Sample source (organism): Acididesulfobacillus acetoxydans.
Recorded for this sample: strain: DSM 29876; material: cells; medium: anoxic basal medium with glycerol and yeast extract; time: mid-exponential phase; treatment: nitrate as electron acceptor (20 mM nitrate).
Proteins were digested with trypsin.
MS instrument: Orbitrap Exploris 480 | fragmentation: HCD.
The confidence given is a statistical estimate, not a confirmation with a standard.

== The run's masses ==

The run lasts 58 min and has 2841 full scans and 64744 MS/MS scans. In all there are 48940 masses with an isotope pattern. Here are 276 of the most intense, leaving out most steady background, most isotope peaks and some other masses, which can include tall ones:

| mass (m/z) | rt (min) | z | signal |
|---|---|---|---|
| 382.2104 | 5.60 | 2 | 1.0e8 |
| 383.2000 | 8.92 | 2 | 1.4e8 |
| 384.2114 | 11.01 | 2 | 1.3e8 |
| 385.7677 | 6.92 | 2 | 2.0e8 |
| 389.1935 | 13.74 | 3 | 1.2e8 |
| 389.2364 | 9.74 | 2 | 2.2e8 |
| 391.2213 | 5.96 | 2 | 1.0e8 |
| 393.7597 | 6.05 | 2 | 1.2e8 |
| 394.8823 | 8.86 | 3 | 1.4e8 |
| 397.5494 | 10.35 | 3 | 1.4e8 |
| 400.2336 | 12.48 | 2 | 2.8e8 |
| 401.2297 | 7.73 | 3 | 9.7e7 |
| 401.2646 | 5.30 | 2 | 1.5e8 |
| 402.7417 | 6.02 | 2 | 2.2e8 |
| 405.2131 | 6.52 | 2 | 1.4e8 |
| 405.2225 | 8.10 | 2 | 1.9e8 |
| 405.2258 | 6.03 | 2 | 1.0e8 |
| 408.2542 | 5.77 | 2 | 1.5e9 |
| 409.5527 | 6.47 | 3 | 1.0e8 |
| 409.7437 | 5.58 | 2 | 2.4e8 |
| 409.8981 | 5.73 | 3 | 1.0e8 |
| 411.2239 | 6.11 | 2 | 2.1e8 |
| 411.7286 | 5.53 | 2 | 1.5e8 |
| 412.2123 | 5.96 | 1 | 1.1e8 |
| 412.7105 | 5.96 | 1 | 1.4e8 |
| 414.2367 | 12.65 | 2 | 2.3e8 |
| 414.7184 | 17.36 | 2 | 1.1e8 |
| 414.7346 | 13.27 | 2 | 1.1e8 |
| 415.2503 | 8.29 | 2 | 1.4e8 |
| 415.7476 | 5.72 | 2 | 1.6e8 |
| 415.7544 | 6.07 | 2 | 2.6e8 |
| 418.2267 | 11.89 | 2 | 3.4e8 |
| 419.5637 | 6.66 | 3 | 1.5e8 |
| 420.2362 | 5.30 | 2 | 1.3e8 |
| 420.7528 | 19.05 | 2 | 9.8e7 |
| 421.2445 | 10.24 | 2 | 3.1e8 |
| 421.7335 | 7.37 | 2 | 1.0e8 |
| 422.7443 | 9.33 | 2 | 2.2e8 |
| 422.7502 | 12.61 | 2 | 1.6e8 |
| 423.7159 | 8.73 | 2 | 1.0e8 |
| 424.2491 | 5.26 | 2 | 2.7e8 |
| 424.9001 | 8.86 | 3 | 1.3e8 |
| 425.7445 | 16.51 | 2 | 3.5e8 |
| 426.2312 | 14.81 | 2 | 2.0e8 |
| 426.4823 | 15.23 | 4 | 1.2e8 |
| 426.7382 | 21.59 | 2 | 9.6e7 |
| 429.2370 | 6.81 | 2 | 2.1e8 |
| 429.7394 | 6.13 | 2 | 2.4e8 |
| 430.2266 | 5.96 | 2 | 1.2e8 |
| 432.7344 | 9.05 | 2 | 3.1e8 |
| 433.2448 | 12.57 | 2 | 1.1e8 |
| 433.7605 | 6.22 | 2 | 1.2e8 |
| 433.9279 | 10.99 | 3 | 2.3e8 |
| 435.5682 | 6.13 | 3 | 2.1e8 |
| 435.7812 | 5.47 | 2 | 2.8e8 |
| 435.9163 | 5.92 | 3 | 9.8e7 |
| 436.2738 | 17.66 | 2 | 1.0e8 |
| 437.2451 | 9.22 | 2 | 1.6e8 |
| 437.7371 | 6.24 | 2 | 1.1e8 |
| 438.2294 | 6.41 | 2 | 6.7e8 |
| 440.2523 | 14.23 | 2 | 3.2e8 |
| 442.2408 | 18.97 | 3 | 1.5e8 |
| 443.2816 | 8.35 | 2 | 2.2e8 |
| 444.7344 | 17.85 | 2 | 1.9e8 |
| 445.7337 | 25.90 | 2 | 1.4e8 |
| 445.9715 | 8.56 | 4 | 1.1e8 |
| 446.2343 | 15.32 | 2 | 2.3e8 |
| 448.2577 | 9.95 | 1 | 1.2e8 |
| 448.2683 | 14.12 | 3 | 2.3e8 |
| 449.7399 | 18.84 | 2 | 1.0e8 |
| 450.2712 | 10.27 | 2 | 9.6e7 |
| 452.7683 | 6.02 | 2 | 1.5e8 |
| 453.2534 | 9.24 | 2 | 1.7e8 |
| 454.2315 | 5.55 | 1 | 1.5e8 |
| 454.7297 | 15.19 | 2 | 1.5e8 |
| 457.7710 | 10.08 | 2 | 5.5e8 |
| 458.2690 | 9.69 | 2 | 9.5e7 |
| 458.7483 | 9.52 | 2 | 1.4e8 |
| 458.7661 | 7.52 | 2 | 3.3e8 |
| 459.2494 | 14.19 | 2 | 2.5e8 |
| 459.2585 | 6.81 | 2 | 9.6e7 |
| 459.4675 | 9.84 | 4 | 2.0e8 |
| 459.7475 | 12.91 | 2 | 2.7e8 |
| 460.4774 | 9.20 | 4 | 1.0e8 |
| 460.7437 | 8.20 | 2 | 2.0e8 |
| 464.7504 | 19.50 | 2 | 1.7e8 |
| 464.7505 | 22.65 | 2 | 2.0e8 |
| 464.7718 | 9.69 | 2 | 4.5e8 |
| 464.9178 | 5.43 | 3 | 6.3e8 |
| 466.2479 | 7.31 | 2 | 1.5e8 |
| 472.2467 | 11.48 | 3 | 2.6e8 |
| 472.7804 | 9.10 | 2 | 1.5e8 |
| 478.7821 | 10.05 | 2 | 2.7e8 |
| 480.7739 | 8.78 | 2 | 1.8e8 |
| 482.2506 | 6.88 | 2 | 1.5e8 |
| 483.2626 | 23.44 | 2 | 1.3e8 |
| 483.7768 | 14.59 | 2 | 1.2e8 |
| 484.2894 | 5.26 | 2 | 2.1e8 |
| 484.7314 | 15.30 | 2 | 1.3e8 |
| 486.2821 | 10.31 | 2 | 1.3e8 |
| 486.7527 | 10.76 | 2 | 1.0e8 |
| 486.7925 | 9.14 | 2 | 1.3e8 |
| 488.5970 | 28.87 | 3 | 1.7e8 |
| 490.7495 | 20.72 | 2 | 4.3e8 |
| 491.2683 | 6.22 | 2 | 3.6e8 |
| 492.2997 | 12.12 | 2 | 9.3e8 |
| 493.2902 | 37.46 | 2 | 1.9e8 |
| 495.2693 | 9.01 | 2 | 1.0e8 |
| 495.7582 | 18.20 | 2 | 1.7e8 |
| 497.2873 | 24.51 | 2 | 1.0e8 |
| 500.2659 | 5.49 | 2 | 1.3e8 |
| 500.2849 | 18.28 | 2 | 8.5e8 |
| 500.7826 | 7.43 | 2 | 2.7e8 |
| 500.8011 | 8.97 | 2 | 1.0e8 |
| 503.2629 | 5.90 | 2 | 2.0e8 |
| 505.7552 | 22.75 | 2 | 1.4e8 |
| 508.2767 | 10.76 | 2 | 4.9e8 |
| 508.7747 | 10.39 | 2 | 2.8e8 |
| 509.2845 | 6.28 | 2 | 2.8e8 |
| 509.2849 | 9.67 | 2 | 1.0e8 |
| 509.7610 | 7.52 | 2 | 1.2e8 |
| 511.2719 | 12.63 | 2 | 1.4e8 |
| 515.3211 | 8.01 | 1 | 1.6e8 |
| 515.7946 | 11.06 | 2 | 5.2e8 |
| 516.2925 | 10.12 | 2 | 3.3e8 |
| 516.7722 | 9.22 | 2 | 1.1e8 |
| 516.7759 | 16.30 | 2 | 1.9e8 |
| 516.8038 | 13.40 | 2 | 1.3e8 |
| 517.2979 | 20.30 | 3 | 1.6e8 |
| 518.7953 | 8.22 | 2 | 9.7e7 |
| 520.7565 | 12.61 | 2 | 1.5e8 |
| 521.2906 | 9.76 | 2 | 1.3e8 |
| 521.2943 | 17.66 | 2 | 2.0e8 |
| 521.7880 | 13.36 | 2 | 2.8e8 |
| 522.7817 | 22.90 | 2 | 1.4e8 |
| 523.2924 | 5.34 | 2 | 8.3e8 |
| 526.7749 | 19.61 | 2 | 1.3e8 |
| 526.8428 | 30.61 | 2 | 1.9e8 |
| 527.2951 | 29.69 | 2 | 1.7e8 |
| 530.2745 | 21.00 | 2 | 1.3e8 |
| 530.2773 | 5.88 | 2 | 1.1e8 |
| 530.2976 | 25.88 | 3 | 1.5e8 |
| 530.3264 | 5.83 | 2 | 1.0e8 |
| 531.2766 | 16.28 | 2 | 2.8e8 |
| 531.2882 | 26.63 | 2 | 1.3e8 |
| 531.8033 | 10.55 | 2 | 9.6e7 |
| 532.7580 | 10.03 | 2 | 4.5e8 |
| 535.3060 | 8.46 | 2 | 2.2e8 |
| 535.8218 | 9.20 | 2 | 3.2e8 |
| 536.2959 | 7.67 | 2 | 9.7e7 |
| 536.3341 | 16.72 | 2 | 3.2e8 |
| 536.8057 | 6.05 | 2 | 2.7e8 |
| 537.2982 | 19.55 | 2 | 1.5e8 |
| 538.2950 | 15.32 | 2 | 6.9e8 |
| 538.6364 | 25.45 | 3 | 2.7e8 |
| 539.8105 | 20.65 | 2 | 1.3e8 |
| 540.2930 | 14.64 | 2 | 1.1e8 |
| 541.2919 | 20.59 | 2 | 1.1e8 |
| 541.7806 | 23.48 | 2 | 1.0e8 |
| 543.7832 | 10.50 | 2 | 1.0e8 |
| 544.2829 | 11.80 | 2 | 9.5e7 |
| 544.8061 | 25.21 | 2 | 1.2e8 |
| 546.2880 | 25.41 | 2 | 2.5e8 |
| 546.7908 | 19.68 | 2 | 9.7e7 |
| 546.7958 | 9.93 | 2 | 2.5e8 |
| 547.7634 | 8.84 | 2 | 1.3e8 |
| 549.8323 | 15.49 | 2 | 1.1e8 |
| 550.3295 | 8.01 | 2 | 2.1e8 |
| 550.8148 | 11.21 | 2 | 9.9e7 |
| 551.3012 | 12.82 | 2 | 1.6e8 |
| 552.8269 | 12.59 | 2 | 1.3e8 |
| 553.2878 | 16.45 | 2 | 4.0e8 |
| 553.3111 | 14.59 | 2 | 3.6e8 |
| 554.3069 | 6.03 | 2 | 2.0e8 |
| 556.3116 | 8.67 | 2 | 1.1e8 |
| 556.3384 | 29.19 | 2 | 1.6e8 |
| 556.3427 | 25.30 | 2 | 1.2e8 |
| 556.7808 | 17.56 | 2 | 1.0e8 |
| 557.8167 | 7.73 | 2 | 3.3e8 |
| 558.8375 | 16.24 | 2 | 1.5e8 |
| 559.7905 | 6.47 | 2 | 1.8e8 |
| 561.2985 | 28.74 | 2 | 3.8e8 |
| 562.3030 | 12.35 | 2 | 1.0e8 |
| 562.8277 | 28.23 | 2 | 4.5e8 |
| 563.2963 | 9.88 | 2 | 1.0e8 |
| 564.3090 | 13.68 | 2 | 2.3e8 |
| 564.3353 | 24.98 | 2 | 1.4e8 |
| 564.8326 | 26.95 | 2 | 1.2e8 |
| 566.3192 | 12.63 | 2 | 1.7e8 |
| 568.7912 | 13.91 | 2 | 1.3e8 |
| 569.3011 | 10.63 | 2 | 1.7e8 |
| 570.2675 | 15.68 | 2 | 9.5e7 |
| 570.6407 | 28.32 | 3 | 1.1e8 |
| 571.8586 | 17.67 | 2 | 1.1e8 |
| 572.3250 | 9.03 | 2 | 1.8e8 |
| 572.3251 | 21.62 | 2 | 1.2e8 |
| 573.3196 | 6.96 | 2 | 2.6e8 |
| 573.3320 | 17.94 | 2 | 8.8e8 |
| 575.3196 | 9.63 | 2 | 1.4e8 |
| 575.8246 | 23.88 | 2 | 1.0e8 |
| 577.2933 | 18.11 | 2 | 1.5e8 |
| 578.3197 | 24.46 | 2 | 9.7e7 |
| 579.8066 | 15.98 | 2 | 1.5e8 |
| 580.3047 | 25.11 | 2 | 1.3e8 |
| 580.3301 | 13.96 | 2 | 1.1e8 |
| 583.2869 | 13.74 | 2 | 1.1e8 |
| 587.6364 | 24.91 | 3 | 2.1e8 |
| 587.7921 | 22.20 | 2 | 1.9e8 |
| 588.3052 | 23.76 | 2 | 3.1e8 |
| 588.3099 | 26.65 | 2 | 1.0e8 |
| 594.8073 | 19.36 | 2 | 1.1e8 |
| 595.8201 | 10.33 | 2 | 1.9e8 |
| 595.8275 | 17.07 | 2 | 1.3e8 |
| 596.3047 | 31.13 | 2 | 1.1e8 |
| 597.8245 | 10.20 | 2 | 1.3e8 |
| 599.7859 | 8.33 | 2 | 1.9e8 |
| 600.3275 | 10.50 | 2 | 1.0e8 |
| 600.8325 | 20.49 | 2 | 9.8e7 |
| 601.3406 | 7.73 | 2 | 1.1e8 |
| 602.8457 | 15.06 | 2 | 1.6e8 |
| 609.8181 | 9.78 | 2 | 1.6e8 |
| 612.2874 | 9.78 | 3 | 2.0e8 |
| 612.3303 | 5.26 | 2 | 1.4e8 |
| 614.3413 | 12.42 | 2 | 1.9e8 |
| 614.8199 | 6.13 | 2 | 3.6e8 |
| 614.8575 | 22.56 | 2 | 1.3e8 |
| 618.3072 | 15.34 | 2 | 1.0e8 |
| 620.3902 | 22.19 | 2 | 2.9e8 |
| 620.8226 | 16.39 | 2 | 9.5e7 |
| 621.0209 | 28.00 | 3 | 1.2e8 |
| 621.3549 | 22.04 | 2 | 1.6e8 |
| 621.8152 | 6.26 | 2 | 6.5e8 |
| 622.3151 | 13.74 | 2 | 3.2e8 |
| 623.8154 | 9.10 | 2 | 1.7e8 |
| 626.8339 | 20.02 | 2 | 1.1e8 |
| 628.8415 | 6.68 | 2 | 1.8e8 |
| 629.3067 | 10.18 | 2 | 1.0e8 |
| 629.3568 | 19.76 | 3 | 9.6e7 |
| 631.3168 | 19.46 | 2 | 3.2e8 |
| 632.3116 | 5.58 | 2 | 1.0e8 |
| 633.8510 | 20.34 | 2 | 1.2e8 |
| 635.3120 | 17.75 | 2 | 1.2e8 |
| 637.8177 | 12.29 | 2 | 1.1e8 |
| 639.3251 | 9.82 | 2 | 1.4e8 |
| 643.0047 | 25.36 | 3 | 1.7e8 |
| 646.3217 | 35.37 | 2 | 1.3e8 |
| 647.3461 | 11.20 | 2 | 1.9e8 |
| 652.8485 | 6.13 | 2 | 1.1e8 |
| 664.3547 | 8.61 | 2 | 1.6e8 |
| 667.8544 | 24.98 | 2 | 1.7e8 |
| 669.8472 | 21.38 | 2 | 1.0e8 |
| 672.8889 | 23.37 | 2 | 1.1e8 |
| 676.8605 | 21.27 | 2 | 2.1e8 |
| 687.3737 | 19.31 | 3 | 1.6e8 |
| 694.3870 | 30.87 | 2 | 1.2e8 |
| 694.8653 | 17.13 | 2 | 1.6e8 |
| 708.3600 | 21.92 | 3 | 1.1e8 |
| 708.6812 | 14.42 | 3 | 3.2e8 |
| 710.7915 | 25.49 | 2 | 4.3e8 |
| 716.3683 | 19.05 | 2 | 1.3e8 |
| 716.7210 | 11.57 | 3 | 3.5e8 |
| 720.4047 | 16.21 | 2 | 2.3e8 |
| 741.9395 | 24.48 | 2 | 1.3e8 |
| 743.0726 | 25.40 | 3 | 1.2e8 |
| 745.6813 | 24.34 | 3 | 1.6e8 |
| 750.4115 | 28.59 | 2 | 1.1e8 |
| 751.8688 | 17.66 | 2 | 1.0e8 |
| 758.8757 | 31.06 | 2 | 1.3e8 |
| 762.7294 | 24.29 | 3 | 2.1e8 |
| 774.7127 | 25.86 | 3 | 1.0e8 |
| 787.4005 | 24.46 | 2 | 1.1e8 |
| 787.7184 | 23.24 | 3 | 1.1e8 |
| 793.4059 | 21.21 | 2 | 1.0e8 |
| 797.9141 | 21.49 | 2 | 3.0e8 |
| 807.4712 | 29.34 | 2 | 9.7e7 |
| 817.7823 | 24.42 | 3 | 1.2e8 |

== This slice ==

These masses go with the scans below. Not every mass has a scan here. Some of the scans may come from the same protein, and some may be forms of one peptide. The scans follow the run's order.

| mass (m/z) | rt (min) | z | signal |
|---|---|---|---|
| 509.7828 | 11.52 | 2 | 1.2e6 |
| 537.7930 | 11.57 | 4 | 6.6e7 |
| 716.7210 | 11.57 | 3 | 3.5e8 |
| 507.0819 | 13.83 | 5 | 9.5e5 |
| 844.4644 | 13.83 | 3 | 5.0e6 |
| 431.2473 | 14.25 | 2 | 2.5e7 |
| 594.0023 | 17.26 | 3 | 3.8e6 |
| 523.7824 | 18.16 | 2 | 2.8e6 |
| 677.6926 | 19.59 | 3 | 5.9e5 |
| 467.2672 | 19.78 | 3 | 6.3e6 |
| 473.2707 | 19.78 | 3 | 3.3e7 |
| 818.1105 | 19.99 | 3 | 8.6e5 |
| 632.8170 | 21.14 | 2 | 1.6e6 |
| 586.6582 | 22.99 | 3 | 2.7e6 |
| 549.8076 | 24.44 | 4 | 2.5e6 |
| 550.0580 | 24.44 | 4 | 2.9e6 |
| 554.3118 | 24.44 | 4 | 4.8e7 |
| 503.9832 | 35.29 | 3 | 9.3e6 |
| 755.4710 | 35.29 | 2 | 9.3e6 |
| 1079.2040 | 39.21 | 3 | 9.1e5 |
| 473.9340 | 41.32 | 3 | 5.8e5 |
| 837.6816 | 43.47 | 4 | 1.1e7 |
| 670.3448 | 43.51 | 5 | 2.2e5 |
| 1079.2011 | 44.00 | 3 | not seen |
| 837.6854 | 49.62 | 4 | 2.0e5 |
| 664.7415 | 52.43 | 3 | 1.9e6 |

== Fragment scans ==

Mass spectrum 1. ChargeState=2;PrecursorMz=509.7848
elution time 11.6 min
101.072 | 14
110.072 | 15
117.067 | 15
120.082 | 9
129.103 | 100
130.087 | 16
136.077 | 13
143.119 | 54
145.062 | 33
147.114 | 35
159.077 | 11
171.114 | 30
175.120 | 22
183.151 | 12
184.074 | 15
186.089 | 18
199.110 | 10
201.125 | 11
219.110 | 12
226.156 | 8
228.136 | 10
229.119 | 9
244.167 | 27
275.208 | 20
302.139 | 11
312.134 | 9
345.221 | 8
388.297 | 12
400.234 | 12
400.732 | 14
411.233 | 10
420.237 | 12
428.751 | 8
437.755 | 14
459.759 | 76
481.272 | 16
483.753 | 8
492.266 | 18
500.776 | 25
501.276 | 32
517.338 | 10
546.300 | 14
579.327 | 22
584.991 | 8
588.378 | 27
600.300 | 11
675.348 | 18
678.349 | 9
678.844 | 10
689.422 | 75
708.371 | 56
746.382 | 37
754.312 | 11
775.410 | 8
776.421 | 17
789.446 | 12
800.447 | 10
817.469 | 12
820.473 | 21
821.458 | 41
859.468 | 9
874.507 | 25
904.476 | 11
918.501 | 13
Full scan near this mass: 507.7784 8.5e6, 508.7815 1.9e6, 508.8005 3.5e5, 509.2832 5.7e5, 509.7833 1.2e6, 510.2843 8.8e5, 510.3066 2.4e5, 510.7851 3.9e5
What it could be:
#1 GSGQTAEIKK 99%
Peaks accounted for:
101.072	immonium Q
117.067	a2
129.103	y1-H2O
130.087	y1-NH3
145.062	b2
147.114	y1
184.074	b3-H2O
275.208	y2
312.134	b4-H2O
345.221	y6++
388.297	y3
400.234	y7-H2O++
400.732	y7-NH3++
428.751	y8-H2O++
437.755	y8++
481.272	y9++
500.776	precursor-H2O++
501.276	precursor-NH3++
517.338	y4
588.378	y5
689.422	y6
800.447	y7-NH3
874.507	y8

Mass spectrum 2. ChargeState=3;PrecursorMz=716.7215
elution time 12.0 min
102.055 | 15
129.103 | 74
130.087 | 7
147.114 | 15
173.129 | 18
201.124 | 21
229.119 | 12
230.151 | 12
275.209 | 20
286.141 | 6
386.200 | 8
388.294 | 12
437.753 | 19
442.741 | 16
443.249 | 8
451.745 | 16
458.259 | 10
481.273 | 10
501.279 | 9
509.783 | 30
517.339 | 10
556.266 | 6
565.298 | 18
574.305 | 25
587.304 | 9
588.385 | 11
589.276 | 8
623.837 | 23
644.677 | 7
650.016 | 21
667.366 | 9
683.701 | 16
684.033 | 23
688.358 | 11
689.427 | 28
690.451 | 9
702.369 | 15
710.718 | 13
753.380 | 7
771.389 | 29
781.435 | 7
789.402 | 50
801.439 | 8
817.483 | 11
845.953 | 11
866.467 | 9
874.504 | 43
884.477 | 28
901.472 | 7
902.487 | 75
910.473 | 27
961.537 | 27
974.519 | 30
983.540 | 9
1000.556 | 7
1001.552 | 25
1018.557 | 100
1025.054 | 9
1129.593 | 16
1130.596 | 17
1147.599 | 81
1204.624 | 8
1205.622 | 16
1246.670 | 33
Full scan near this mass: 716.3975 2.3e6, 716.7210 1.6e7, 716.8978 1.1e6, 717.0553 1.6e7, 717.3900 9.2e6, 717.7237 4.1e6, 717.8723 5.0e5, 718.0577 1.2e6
Relative to scan 1, the neutral mass is about 1129.59 Da heavier. The peaks in common include scan 1's y1, y2, y3, y4, y6, y8, y8++ and y9++.
What it could be:
#1 VTKEETTIVEGSGQTAEIKK 99%
Peaks accounted for:
102.055	immonium E
129.103	y1-H2O
130.087	y1-NH3
147.114	y1
173.129	a2
201.124	b2
229.119	int VE
230.151	int TK
275.209	y2
286.141	int VEG
386.200	b7-H2O++
388.294	y3
437.753	y8++
442.741	b8-H2O++
443.249	int TIVE
451.745	b8++
458.259	b4
481.273	y9++
501.279	b9++
509.783	y10++
517.339	y4
565.298	y11-H2O++
574.305	y11++
587.304	b5
623.837	y12++
650.016	y18+++
683.701	y19+++
684.033	y19+++ M+1
688.358	b6
689.427	y6
710.718	precursor-H2O+++
771.389	b7-H2O
781.435	y15++
789.402	b7
817.483	y7
845.953	y16++
874.504	y8
884.477	b8-H2O
901.472	y17-H2O++
902.487	b8
910.473	y17++
961.537	y9
974.519	y18++
983.540	b9-H2O
1000.556	y10-H2O
1001.552	b9
1018.557	y10
1025.054	y19++
1129.593	y11-H2O
1130.596	b10
1147.599	y11
1246.670	y12

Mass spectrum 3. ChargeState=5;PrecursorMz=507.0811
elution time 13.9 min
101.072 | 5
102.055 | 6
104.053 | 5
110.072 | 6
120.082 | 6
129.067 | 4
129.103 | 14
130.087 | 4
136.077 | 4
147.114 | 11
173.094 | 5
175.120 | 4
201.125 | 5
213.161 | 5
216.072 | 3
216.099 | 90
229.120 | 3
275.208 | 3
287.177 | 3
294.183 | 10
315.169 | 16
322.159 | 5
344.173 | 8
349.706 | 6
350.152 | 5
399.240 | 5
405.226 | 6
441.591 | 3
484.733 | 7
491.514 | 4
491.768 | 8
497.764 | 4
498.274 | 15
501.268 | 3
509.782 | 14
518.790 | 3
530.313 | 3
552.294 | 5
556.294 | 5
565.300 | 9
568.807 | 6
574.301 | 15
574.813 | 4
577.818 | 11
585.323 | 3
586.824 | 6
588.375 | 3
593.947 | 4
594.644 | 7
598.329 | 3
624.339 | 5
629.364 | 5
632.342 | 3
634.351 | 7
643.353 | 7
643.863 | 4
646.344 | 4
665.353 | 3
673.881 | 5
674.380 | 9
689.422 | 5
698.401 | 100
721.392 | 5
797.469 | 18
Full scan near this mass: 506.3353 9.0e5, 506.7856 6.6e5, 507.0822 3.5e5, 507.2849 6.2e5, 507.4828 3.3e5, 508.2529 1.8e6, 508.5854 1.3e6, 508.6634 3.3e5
Against scan 2, the neutral mass is about 383.23 Da heavier. Shared peaks include scan 2's y1, y2, y6, y10++ and y11++. Moved by the same mass, divided by the ion's charge: that scan's b8++ to 643.353 (b11++ here).
What it could be:
#1 QVRVTKEETTIVEGSGQTAEIKK 90%
Peaks accounted for:
101.072	a1
102.055	immonium E
129.103	y1-H2O
130.087	y1-NH3
147.114	y1
275.208	y2
501.268	y10-NH3++
509.782	y10++
565.300	y11-H2O++
574.301	y11++
577.818	b10-H2O++
586.824	b10++
588.375	y5
634.351	b11-H2O++
643.353	b11++
689.422	y6

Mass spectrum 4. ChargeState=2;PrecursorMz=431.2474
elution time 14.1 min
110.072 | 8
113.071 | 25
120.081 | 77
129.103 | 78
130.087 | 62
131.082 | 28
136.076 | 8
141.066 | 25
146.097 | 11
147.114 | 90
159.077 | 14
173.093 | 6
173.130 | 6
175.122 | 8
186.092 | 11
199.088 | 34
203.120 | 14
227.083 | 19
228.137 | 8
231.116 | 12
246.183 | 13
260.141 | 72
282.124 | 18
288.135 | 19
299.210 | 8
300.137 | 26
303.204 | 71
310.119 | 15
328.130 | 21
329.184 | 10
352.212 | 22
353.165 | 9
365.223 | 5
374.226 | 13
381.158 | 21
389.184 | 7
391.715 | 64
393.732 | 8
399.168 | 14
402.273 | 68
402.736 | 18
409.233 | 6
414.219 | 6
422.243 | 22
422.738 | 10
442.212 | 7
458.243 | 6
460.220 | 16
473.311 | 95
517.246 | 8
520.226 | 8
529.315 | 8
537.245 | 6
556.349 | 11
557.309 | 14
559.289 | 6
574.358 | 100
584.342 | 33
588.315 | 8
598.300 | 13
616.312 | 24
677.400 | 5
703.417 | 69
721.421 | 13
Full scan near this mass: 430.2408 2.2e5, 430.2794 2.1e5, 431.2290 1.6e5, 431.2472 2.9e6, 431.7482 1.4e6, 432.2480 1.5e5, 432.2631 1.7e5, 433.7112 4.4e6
What it could be:
#1 GTFT(-h2o)AVGVK 60%
#2 GT(-h2o)FTAVGVK 10%
The doubt is over which residue is modified.
Peaks accounted for under the best match:
120.081	immonium F
129.103	y1-H2O
130.087	y1-NH3
131.082	a2
141.066	b2-H2O
147.114	y1
159.077	b2
203.120	int FT(-h2o)-CO
228.137	int AVG
231.116	int FT(-h2o)
246.183	y2
288.135	b3-H2O
303.204	y3
352.212	y7++
389.184	b4
393.732	y8-H2O++
402.273	y4
402.736	y8++
422.243	precursor-H2O++
422.738	precursor-NH3++
442.212	b5-H2O
460.220	b5
473.311	y5
556.349	y6
559.289	b6
588.315	a7
598.300	b7-H2O
616.312	b7
703.417	y7

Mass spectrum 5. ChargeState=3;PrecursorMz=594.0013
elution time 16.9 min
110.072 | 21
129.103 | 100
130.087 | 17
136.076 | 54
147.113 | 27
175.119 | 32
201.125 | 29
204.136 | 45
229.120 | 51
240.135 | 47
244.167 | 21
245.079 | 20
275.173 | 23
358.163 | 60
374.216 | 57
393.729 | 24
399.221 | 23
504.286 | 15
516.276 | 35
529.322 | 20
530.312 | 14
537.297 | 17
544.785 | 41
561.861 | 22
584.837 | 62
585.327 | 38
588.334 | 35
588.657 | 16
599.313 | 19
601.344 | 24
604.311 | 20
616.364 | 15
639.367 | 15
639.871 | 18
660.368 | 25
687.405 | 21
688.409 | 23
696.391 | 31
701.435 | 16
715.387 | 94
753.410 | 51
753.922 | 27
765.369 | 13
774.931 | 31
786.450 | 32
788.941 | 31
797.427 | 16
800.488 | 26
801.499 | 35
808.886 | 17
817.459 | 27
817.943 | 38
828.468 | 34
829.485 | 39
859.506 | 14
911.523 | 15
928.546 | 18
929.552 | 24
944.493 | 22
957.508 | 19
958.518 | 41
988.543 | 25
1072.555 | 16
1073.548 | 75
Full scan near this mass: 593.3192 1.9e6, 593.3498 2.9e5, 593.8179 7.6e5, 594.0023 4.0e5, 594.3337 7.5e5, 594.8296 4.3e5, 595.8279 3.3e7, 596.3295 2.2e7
What it could be:
#1 RALEEPLRQIANNAGK 90%
Peaks accounted for:
129.103	y1-H2O
130.087	y1-NH3
147.113	y1
204.136	y2
275.173	y3
588.334	precursor-NH3+++
599.313	b5
639.367	b11++
639.871	b11++ M+1
696.391	b12++
753.410	b13++
788.941	b14++
Probably co-isolated: IDEINNLGAAR (2+), giving y1 175.119, b2 229.120, b3 358.163, y4 374.216, y6 601.344, y7 715.387, y8 828.468, y9 957.508

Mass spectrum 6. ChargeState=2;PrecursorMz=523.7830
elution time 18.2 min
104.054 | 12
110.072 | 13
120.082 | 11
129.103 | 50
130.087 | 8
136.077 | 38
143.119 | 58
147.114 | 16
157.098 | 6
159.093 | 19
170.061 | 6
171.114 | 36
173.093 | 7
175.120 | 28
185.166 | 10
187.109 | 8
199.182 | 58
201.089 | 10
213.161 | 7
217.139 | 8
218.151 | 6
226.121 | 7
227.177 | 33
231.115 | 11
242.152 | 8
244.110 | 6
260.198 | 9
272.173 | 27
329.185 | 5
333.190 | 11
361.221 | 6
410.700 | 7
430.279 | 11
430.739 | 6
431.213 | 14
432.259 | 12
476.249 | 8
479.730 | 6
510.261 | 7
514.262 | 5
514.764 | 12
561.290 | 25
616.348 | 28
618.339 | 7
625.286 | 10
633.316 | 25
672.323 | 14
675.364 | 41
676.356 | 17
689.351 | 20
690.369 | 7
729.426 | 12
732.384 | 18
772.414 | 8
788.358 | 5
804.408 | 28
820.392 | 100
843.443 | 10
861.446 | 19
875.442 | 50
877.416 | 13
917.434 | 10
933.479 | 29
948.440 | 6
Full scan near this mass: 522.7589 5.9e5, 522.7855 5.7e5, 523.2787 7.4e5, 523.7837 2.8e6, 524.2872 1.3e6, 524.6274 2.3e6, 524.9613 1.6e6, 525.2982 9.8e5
What it could be:
#1 ILMQGDELK 99%
Peaks accounted for:
104.054	immonium M
129.103	y1-H2O
130.087	y1-NH3
147.114	y1
199.182	a2
227.177	b2
260.198	y2
410.700	y7++
561.290	y5
672.323	y6-NH3
689.351	y6
820.392	y7
933.479	y8
Probably co-isolated: VLMKGNEALGEAAIR (3+), giving y1 175.120, b2 213.161, y4 430.279, y6 616.348, y7 729.426, b8 843.443

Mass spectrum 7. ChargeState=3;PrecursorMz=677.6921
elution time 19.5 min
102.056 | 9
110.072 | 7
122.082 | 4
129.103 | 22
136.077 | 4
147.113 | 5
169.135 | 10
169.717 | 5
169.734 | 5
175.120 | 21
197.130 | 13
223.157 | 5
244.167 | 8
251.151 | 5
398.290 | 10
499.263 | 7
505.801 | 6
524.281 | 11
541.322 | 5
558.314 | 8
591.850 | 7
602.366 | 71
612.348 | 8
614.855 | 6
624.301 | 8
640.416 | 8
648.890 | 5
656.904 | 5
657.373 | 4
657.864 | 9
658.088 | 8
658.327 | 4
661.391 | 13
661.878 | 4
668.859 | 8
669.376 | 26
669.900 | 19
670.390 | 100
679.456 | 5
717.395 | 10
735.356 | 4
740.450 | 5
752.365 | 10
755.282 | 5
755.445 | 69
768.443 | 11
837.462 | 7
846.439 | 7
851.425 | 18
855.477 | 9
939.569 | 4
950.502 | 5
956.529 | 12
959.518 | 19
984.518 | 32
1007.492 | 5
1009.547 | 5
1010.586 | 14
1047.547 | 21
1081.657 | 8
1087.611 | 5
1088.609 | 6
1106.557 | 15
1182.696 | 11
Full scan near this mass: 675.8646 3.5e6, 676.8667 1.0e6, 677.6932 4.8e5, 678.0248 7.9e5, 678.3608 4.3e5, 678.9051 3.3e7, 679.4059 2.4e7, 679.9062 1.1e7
What it could be:
#1 RVNELGVSEPVVQADYQK 99%
Peaks accounted for:
102.056	immonium E
129.103	y1-H2O
136.077	immonium Y
147.113	y1
499.263	b4
524.281	y9++
612.348	b5
624.301	y5
669.376	b6
740.450	a7
752.365	y6
768.443	b7
837.462	b8-H2O
851.425	y7
855.477	b8
950.502	y8
956.529	a9
984.518	b9
1047.547	y9

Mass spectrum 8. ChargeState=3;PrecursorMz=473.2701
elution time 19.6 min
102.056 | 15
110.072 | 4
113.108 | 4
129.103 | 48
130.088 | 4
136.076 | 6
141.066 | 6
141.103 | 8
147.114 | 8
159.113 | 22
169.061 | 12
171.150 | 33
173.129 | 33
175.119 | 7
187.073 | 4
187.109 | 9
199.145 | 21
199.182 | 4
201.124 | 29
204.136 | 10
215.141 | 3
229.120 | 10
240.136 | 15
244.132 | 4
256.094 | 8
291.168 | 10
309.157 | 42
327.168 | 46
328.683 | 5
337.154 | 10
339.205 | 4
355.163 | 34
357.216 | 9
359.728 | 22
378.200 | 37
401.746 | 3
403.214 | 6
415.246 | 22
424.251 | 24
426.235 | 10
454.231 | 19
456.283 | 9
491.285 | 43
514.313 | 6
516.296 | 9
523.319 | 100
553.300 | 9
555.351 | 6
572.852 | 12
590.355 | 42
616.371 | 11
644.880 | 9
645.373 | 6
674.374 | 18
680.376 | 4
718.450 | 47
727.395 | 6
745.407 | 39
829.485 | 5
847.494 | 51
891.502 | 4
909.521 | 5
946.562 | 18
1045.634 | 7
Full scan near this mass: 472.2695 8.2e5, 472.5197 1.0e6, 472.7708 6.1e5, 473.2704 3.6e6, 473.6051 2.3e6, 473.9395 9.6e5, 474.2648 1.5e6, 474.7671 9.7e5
What it could be:
#1 EGSVVVEKVLSSGK 99%
Peaks accounted for:
102.056	a1
129.103	y1-H2O
130.088	y1-NH3
147.114	y1
169.061	b2-H2O
171.150	int VV-CO
187.073	b2
187.109	y2-NH3
199.145	int VV
204.136	y2
229.120	int VE
244.132	int GSV
256.094	b3-H2O
291.168	y3
339.205	int VEK-H2O
355.163	b4-H2O
357.216	int VEK
359.728	y7++
378.200	y4
415.246	y8-H2O++
424.251	y8++
454.231	b5-H2O
456.283	int VVEK
491.285	y5
514.313	y10-H2O++
523.319	y10++
553.300	b6-H2O
572.852	y11++
590.355	y6
616.371	y12++
644.880	y13++
718.450	y7
829.485	y8-H2O
847.494	y8
946.562	y9
1045.634	y10
Probably co-isolated: SLAGTIMPR (2+), giving y1 175.119, b2 201.124, y3 403.214, y4 516.296, y6 674.374, y7 745.407

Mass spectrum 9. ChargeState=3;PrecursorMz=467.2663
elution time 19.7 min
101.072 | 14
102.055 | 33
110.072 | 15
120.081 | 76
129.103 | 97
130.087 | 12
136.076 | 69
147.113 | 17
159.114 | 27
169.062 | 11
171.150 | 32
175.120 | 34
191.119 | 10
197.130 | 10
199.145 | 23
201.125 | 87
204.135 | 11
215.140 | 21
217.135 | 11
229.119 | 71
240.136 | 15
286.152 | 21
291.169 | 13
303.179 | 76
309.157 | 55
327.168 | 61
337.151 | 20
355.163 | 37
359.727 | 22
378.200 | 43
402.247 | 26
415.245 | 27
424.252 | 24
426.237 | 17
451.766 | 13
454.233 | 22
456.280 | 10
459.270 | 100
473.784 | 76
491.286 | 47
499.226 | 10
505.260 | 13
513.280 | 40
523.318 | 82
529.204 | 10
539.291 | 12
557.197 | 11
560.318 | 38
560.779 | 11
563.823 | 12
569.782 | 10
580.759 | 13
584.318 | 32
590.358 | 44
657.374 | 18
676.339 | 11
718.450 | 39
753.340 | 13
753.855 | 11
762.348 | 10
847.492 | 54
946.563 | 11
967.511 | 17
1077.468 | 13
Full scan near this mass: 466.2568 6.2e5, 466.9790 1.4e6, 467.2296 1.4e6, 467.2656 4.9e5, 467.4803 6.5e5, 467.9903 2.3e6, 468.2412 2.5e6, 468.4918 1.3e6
Compared with scan 8, this peptide measures about 18.01 Da lighter. Recurring here: scan 8's y5, y6, y7, y7++, y8, y8++, y9 and y10++. Moved by the same mass: scan 8's b2 to 169.062.
What it could be:
#1 (pyro)-EGSVVVEKVLSSGK 70%
Peaks accounted for:
102.055	immonium E
129.103	y1-H2O
130.087	y1-NH3
147.113	y1
169.062	b2
204.135	y2
291.169	y3
327.168	a4
337.151	b4-H2O
355.163	b4
359.727	y7++
378.200	y4
415.245	y8-H2O++
424.252	y8++
426.237	a5
454.233	b5
473.784	y9++
491.286	y5
523.318	y10++
590.358	y6
718.450	y7
847.492	y8
946.563	y9

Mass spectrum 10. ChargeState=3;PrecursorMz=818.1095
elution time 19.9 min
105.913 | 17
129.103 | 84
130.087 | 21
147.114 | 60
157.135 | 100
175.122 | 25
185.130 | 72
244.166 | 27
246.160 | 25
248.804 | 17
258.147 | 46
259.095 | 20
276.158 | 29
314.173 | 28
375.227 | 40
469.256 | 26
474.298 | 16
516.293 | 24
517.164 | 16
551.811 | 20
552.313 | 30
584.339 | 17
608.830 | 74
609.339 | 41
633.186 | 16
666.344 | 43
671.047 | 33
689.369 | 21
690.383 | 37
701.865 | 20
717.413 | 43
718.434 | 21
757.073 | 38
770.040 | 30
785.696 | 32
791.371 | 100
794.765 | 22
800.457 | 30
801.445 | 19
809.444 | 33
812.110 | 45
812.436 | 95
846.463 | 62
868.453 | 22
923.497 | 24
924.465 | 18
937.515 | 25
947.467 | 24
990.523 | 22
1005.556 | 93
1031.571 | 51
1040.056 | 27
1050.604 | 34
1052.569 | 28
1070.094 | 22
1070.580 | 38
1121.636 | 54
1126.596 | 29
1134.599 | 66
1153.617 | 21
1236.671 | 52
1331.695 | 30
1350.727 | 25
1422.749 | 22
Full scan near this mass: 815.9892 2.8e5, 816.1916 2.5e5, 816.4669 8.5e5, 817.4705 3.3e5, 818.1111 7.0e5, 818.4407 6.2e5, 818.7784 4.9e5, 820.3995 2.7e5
What it could be:
#1 ALEEPLRQIAN(deam)NAGKEGSVVVEK 95%
Peaks accounted for:
129.103	y1-H2O
130.087	y1-NH3
147.114	y1
157.135	a2
185.130	b2
258.147	y2-H2O
259.095	int EE
276.158	y2
314.173	b3
375.227	y3
469.256	b8++
474.298	y4
516.293	y10++
551.811	y11++
552.313	b10-H2O++
608.830	y12++
666.344	y13++
701.865	y14++
717.413	y7
809.444	b7
812.110	precursor-H2O+++
812.436	precursor-NH3+++
846.463	y8
868.453	b16++
937.515	b8
1005.556	y19++
1031.571	y10
1050.604	b9
1070.094	y20++
1121.636	b10
1134.599	y21++
1153.617	b22++
1236.671	b11
1331.695	y13
1350.727	b12

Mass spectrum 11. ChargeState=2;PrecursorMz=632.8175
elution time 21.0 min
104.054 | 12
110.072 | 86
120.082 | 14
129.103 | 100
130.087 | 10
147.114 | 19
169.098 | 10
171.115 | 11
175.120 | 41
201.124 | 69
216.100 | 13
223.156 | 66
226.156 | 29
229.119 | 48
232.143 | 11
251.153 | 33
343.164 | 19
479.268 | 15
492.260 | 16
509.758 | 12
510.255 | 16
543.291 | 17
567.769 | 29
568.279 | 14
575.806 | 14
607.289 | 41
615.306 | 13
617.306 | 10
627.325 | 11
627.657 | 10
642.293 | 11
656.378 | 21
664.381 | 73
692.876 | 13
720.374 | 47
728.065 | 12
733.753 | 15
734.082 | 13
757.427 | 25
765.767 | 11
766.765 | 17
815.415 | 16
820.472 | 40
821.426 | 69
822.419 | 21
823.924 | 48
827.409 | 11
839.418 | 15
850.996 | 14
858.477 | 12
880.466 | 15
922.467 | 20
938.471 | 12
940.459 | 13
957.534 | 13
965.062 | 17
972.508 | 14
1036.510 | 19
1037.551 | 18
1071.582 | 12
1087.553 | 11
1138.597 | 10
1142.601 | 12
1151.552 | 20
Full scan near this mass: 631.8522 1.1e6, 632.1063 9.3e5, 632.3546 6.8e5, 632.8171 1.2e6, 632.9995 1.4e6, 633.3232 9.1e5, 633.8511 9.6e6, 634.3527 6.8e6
What it could be:
#1 LDNTTLDM(ox)LGR 99%
Peaks accounted for:
104.054	immonium M
175.120	y1
201.124	a2
229.119	b2
232.143	y2
343.164	b3
492.260	y4
509.758	y9-H2O++
510.255	y9-NH3++
543.291	y5-CH4SO
567.769	y10-NH3++
607.289	y5
656.378	y6-CH4SO
720.374	y6
757.427	y7-CH4SO
821.426	y7
858.477	y8-CH4SO
922.467	y8
1036.510	y9
1151.552	y10
Probably co-isolated: HIFDEIANHGVPTYKR (3+), giving b2 251.153, b5 642.293, y5 664.381, y7 820.472, b8 940.459, y8 957.534

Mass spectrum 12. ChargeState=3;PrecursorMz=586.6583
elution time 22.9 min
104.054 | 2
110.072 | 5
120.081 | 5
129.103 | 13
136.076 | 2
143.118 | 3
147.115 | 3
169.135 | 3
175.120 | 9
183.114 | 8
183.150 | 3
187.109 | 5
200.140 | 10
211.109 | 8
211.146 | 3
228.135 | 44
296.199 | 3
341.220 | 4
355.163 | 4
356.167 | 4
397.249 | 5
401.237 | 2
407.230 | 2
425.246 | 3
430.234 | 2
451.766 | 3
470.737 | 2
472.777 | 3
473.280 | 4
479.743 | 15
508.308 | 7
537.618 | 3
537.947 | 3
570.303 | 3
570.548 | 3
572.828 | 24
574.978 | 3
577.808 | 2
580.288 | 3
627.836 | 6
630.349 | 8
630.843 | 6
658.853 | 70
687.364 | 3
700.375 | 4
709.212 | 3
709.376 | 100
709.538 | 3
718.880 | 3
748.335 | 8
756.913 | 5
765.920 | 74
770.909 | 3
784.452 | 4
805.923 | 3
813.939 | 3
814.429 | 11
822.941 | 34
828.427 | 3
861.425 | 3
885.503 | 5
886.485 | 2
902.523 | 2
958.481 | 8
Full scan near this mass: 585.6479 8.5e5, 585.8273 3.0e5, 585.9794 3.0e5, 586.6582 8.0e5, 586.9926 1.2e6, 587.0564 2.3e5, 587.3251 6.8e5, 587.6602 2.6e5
What it could be:
#1 LNLTGDELTGSNIVRR 99%
Peaks accounted for:
175.120	y1
200.140	a2
211.109	b2-NH3
228.135	b2
341.220	b3
401.237	y7++
425.246	b4-NH3
451.766	y8++
508.308	y9++
572.828	y10++
658.853	y12++
700.375	y13-H2O++
709.376	y13++
756.913	y14-H2O++
765.920	y14++
784.452	y7-NH3
813.939	y15-H2O++
814.429	y15-NH3++
822.941	y15++
902.523	y8

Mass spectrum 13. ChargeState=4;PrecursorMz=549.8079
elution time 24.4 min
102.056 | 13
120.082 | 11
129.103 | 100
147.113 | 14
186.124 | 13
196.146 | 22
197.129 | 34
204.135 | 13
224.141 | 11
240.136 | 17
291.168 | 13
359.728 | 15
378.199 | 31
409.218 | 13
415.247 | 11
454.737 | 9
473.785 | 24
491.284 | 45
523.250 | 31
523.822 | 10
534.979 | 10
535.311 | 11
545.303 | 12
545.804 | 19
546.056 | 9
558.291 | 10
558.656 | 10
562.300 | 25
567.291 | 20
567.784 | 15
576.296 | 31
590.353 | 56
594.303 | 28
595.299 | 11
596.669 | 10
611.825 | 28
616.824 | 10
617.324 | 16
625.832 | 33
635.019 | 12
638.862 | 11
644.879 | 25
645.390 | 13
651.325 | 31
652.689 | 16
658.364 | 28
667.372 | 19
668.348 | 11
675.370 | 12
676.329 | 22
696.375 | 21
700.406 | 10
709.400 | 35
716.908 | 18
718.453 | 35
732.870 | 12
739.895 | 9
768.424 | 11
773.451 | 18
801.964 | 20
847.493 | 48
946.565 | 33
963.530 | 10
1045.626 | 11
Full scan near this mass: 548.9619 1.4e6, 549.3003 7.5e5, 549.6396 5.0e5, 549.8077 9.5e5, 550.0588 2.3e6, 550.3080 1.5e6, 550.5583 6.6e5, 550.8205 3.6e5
What it could be: unassigned

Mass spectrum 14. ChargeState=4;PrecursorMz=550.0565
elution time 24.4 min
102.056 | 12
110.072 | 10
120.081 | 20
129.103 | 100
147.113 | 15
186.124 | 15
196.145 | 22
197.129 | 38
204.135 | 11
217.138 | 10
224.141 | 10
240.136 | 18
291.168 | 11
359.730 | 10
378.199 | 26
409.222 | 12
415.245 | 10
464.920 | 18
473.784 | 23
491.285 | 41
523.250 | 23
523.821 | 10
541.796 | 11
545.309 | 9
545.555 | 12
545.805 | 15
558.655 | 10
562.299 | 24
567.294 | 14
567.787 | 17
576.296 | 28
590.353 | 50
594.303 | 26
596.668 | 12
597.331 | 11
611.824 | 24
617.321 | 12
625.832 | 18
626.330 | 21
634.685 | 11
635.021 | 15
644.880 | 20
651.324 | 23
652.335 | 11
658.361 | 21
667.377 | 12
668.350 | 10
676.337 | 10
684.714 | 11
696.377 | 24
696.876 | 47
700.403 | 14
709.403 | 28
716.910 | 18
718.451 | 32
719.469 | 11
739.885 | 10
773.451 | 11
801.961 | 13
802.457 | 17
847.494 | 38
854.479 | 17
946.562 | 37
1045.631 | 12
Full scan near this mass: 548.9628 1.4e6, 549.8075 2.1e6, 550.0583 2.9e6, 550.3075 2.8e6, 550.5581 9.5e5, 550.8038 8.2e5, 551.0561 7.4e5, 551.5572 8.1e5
Against scan 8, this peptide measures about 779.41 Da heavier. The peaks in common include scan 8's y5, y6, y7, y7++, y8, y9, y10 and y13++.
What it could be:
#1 (pyro)-QIANNAGKEGSVVVEKVLSSGK 99%
Peaks accounted for:
102.056	immonium E
129.103	y1-H2O
147.113	y1
186.124	y2-H2O
197.129	a2
204.135	y2
291.168	y3
359.730	y7++
378.199	y4
415.245	y8-H2O++
473.784	y9++
491.285	y5
545.555	precursor-H2O++++
545.805	precursor-H2O++++ M+1
558.655	y17+++
567.787	b12-H2O++
590.353	y6
596.668	y18+++
617.321	b13-H2O++
626.330	b13++
634.685	y19+++
635.021	y19+++ M+1
644.880	y13++
658.361	y20+++
700.403	y14-H2O++
709.403	y14++
718.451	y7
773.451	y15++
801.961	y16++
802.457	y16++ M+1
847.494	y8
946.562	y9
1045.631	y10

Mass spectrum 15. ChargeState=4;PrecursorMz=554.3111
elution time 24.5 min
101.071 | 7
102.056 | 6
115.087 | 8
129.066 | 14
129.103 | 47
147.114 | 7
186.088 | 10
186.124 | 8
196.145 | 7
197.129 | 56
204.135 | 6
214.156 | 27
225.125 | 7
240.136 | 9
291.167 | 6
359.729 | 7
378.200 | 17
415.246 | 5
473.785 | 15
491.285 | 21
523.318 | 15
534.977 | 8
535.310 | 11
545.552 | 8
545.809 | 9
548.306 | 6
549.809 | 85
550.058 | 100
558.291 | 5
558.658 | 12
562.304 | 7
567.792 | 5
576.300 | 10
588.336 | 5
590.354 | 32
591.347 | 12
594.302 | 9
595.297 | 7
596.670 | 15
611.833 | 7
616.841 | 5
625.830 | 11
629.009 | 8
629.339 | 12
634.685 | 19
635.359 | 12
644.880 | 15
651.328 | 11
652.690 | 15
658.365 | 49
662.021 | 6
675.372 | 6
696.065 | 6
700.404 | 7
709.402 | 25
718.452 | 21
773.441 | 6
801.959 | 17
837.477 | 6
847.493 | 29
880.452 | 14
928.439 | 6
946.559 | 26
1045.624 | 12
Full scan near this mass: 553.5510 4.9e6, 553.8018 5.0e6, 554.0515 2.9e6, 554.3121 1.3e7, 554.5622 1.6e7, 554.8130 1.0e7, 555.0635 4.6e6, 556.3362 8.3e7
Compared with scan 14, the neutral mass is about 17.02 Da heavier. Shared peaks include scan 14's y13++, y14++, y15++, y16++, y17+++, y18+++, y19+++ and y20+++.
What it could be:
#1 QIANNAGKEGSVVVEKVLSSGK 99%
Peaks accounted for:
101.071	a1
102.056	immonium E
129.066	int AG
129.103	y1-H2O
147.114	y1
186.088	int AN
186.124	y2-H2O
204.135	y2
214.156	a2
225.125	b2-NH3
291.167	y3
359.729	y7++
378.200	y4
415.246	y8-H2O++
473.785	y9++
491.285	y5
523.318	y10++
534.977	y16+++
535.310	y16+++ M+1
549.809	precursor-H2O++++
550.058	precursor-NH3++++
558.658	y17+++
576.300	b12-H2O++
590.354	y6
594.302	b6-H2O
596.670	y18+++
625.830	b13-H2O++
634.685	y19+++
644.880	y13++
651.328	b7-H2O
658.365	y20+++
675.372	b14-H2O++
696.065	y21+++
700.404	y14-H2O++
709.402	y14++
718.452	y7
773.441	y15++
801.959	y16++
837.477	y17++
847.493	y8
946.559	y9
1045.624	y10

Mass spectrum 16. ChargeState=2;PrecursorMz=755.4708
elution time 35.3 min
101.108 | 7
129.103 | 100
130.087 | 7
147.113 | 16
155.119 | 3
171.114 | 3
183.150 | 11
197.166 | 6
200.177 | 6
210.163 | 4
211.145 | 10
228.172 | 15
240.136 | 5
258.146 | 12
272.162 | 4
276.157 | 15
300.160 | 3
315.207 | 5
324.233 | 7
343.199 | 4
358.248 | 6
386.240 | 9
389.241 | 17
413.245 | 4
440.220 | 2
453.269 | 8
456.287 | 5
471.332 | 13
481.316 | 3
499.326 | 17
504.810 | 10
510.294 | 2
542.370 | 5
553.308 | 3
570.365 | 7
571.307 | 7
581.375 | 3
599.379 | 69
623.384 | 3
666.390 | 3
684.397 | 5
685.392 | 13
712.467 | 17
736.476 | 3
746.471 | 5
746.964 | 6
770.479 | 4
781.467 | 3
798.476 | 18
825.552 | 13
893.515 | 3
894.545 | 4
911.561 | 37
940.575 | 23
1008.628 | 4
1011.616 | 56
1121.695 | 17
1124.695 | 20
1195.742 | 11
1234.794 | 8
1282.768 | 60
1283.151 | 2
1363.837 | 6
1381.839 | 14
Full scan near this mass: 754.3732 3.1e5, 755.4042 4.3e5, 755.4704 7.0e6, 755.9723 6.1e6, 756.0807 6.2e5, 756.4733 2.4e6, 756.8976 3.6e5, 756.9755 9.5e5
What it could be:
#1 KVSAIADILPILEK 99%
Peaks accounted for:
101.108	a1
129.103	y1-H2O
130.087	y1-NH3
147.113	y1
200.177	a2
210.163	b2-H2O
211.145	b2-NH3
228.172	b2
258.146	y2-H2O
272.162	int SAI
276.157	y2
315.207	b3
343.199	b7++
358.248	a4
386.240	b4
389.241	y3
413.245	int IADI
456.287	b9++
471.332	a5
481.316	b5-H2O
499.326	b5
504.810	b10++
542.370	a6
570.365	b6
581.375	y5-H2O
599.379	y5
685.392	b7
712.467	y6
746.471	precursor-H2O++
746.964	precursor-NH3++
770.479	a8
798.476	b8
825.552	y7
894.545	b9-NH3
911.561	b9
940.575	y8
1011.616	y9
1121.695	b11
1124.695	y10
1195.742	y11
1234.794	b12
1282.768	y12
1363.837	b13
1381.839	y13

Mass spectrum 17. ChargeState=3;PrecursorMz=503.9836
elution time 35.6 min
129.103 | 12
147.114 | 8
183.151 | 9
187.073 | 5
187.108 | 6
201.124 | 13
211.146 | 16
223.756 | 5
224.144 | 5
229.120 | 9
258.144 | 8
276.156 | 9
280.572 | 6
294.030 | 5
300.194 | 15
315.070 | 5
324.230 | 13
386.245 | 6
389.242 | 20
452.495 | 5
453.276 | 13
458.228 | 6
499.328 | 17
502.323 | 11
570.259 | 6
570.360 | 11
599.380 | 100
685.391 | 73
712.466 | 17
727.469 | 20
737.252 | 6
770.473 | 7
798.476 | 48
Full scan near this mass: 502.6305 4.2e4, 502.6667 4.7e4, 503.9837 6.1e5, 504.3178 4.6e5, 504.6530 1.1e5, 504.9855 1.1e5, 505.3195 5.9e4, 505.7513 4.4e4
The same neutral mass as scan 16, at another charge and at about the same time. The peaks in common include that scan's b6, b7, b8, y1, y2, y3, y5 and y6.
What it could be:
#1 KVSAIADILPILEK 99%
Peaks accounted for:
129.103	y1-H2O
147.114	y1
187.073	int AD
187.108	int VS
201.124	int DI-CO
211.146	b2-NH3
229.120	int DI
258.144	y2-H2O
276.156	y2
300.194	y5++
324.230	int ILP
386.245	b4
389.242	y3
453.276	int PILE
499.328	b5
502.323	y4
570.360	b6
599.380	y5
685.391	b7
712.466	y6
798.476	b8

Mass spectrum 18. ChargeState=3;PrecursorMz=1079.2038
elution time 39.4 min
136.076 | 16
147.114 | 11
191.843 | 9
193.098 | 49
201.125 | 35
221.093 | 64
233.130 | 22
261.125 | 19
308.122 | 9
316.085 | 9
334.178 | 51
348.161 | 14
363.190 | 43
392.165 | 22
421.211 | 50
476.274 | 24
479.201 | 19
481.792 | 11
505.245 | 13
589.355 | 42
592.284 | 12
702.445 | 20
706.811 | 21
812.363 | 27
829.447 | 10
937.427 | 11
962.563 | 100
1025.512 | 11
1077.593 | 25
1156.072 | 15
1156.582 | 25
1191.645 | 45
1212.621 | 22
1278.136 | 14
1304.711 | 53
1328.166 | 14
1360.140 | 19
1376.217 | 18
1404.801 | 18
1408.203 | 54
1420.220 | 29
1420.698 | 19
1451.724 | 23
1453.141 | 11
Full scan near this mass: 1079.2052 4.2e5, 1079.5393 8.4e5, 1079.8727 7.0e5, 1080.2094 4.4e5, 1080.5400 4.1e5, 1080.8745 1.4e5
What it could be:
#1 GYISPYMITDTDKM(ox)EAVLNDPYILITDK 99%
Peaks accounted for:
136.076	immonium Y
147.114	y1
193.098	a2
201.125	int IS
221.093	b2
233.130	int PY-CO
261.125	int PY
334.178	b3
363.190	y3
392.165	int PYM
421.211	b4
476.274	y4
479.201	int SPYM
589.355	y5
702.445	y6
812.363	b7
962.563	y8
1077.593	y9
1156.072	y20++
1156.582	y20++ M+1
1191.645	y10
1212.621	y21++
1278.136	y22++
1304.711	y11
1408.203	y24++
1451.724	y25++

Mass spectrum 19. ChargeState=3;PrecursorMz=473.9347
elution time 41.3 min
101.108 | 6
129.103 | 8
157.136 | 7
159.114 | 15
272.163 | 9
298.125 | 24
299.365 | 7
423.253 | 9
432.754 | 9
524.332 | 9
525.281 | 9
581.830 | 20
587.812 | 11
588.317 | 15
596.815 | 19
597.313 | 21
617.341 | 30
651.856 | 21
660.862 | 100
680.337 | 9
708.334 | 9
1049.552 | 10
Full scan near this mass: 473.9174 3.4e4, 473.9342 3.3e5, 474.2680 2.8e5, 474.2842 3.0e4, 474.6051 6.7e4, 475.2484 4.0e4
What it could be:
#1 VSAIADILPILEK plus a calcium ion in place of two protons (+37.947 Da), site not determined 40%
Peaks accounted for:
101.108	immonium K
129.103	y1-H2O
159.114	a2
272.163	int SAI
525.281	y9++
581.830	y10++
617.341	y11++
651.856	y12-H2O++
660.862	y12++
708.334	b7
1049.552	y9

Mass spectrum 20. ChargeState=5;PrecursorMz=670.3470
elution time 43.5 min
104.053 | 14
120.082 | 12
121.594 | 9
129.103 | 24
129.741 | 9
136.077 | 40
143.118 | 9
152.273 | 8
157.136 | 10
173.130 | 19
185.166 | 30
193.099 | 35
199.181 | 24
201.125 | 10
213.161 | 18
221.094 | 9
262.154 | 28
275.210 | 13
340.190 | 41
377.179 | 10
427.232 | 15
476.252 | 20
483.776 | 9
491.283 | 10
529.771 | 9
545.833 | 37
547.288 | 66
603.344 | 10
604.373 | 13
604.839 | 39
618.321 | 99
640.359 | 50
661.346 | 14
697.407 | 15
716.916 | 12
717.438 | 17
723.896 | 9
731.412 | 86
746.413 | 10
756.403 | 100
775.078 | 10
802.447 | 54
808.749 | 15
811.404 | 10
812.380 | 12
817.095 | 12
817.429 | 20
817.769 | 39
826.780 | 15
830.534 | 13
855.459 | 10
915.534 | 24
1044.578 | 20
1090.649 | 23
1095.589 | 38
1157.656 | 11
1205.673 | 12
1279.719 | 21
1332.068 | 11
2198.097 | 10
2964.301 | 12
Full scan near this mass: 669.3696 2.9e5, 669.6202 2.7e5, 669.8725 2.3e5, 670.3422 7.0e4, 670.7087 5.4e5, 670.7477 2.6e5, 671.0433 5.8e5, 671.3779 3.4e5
What it could be:
#1 GYISPYMITDTDKMEAVLNDPYILITDKK 90%
Peaks accounted for:
104.053	immonium M
129.103	y1-H2O
136.077	immonium Y
193.099	a2
221.094	b2
275.210	y2
491.283	y4
545.833	y9++
603.344	y10++
604.373	y5
716.916	y12++
717.438	y6
812.380	b7
830.534	y7
1044.578	y18-H2O++
1090.649	y9
1095.589	y19-NH3++
1205.673	y10
Probably co-isolated: TRDNVGLPIELALAAVDSR (3+), giving y2 262.154, y3 377.179, y4 476.252, y5 547.288, y6 618.321, y7 731.412, b7 756.403, y8 802.447, y9 915.534, y11 1157.656

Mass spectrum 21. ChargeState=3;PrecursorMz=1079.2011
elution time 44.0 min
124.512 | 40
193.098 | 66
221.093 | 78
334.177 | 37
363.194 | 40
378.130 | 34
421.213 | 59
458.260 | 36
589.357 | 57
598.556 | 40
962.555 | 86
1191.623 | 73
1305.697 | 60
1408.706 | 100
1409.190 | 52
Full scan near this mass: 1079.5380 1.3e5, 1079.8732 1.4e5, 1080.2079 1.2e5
What it could be:
#1 GYISPYM(ox)ITDTDKMEAVLNDPYILITDK 45%
#2 GYISPYMITDTDKM(ox)EAVLNDPYILITDK 45%
The doubt is over which residue is modified.
Peaks accounted for under the best match:
193.098	a2
221.093	b2
334.177	b3
363.194	y3
421.213	b4
458.260	y4-H2O
589.357	y5
962.555	y8
1191.623	y10

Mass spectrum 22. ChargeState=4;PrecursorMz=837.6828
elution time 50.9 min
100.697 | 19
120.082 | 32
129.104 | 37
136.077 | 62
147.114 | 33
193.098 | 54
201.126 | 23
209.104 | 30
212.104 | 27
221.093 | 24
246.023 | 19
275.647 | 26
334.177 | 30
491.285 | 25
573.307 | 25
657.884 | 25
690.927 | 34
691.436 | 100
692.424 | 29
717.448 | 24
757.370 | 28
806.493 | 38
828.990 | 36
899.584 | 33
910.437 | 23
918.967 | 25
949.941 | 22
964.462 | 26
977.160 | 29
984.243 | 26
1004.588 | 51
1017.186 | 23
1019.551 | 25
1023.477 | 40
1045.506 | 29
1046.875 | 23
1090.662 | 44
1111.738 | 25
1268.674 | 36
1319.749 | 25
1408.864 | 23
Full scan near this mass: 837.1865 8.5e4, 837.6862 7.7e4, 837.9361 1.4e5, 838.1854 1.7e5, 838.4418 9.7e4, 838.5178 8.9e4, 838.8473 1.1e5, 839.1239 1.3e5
The same neutral mass as scan 20, in a different charge state, but 7 min later. Shared peaks include that scan's b2, y4, y6 and y9.
What it could be:
#1 GYISPYMITDTDKMEAVLNDPYILITDKK 90%
Peaks accounted for:
129.104	y1-H2O
136.077	immonium Y
147.114	y1
193.098	a2
221.093	b2
334.177	b3
491.285	y4
717.448	y6
949.941	b17-NH3++
1090.662	y9
1268.674	y22++

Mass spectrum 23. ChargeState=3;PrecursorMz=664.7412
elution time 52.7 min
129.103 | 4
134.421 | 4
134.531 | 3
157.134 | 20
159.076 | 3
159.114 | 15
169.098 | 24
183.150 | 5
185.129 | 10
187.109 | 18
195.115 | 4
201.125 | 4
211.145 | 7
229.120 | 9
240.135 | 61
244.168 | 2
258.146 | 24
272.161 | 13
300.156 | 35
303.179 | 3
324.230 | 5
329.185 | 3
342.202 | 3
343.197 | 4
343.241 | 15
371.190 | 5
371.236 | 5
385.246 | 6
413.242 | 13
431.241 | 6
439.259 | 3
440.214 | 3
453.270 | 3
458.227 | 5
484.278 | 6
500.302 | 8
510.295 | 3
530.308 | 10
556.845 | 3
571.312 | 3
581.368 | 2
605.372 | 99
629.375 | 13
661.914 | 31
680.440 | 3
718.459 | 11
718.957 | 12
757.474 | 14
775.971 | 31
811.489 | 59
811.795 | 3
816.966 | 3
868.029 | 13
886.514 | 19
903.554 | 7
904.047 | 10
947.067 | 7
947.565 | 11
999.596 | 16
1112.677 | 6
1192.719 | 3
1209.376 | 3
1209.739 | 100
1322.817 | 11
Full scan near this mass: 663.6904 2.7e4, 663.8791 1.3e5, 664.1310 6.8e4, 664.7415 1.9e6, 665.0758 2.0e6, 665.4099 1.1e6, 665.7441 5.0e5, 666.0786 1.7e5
What it could be:
#1 VSAIADILPILEKVVQAGR 99%
Peaks accounted for:
157.134	int AI-CO
159.076	int SA
159.114	a2
169.098	b2-H2O
183.150	int LP-CO
185.129	int AI
187.109	b2
201.125	int DI-CO
211.145	int LP
229.120	int DI
240.135	b3-H2O
258.146	b3
272.161	int SAI
300.156	int IAD
303.179	y3
324.230	int ILP
342.202	int DIL
343.197	int SAIA
413.242	int IADI
431.241	y4
439.259	int DILP
453.270	int PILE
500.302	y9++
530.308	y5
556.845	y10++
581.368	int PILEK
605.372	y11++
629.375	y6
661.914	y12++
680.440	int PILEKV
718.459	y13++
718.957	y13++ M+1
757.474	y7
775.971	y14++
811.489	y15++
868.029	y16++
886.514	y8
903.554	y17++
947.067	y18++
947.565	y18++ M+1
999.596	y9
1112.677	y10
1192.719	y11-NH3
1209.739	y11
1322.817	y12

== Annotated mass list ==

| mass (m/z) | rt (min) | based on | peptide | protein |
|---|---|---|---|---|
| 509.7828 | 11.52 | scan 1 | GSGQTAEIKK | groEL |
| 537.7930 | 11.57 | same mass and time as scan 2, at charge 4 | VTKEETTIVEGSGQTAEIKK | groEL |
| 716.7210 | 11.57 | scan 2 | VTKEETTIVEGSGQTAEIKK | groEL |
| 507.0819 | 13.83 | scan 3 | QVRVTKEETTIVEGSGQTAEIKK | groEL |
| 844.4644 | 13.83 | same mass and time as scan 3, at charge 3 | QVRVTKEETTIVEGSGQTAEIKK | groEL |
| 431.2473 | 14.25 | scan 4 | GTFT(-h2o)AVGVK (uncertain) | groEL, if the peptide is right |
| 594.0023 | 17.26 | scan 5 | RALEEPLRQIANNAGK | groEL |
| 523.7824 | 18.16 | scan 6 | ILMQGDELK | secD |
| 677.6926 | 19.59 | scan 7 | RVNELGVSEPVVQADYQK | secD |
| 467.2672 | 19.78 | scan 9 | (pyro)-EGSVVVEKVLSSGK (uncertain) | groEL, if the peptide is right |
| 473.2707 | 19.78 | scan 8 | EGSVVVEKVLSSGK | groEL |
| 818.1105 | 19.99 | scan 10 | ALEEPLRQIAN(deam)NAGKEGSVVVEK | groEL |
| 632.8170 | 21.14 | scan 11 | LDNTTLDM(ox)LGR | groEL |
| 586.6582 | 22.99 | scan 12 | LNLTGDELTGSNIVRR | groEL |
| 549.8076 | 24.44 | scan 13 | not assigned | - |
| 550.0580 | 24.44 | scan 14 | (pyro)-QIANNAGKEGSVVVEKVLSSGK | groEL |
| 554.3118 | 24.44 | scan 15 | QIANNAGKEGSVVVEKVLSSGK | groEL |
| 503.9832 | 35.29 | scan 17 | KVSAIADILPILEK | groEL |
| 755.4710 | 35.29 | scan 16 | KVSAIADILPILEK | groEL |
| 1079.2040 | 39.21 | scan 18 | GYISPYMITDTDKM(ox)EAVLNDPYILITDK | groEL |
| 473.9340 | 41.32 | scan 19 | VSAIADILPILEK, carrying a calcium ion in place of two protons (+37.947 Da) at an undetermined site (only a guess) | groEL, if the peptide is right |
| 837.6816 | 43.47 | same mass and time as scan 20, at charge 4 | GYISPYMITDTDKMEAVLNDPYILITDKK | groEL |
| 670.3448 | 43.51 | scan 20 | GYISPYMITDTDKMEAVLNDPYILITDKK | groEL |
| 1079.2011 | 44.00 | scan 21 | GYISPYM(ox)ITDTDKMEAVLNDPYILITDK (site uncertain) | groEL |
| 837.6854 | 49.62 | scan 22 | GYISPYMITDTDKMEAVLNDPYILITDKK | groEL |
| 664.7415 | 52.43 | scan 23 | VSAIADILPILEKVVQAGR | groEL |

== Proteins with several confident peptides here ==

- Scans 1, 2, 3, 5, 8, 10, 11, 12, 14, 15, 16, 17, 18, 20, 21, 22 and 23: 13 peptides of Chaperonin GroEL (groEL, A0A8S0XW11). These scans cover residues 196-243, 307-317, 320-342 and 427-471 of its 546 residues. Scans 4, 9 and 19 may belong here too.
- Scans 6 and 7: 2 peptides of Protein translocase subunit SecD (secD, A0A8S0WYV4). These scans cover residues 74-91 and 126-134 of its 410 residues.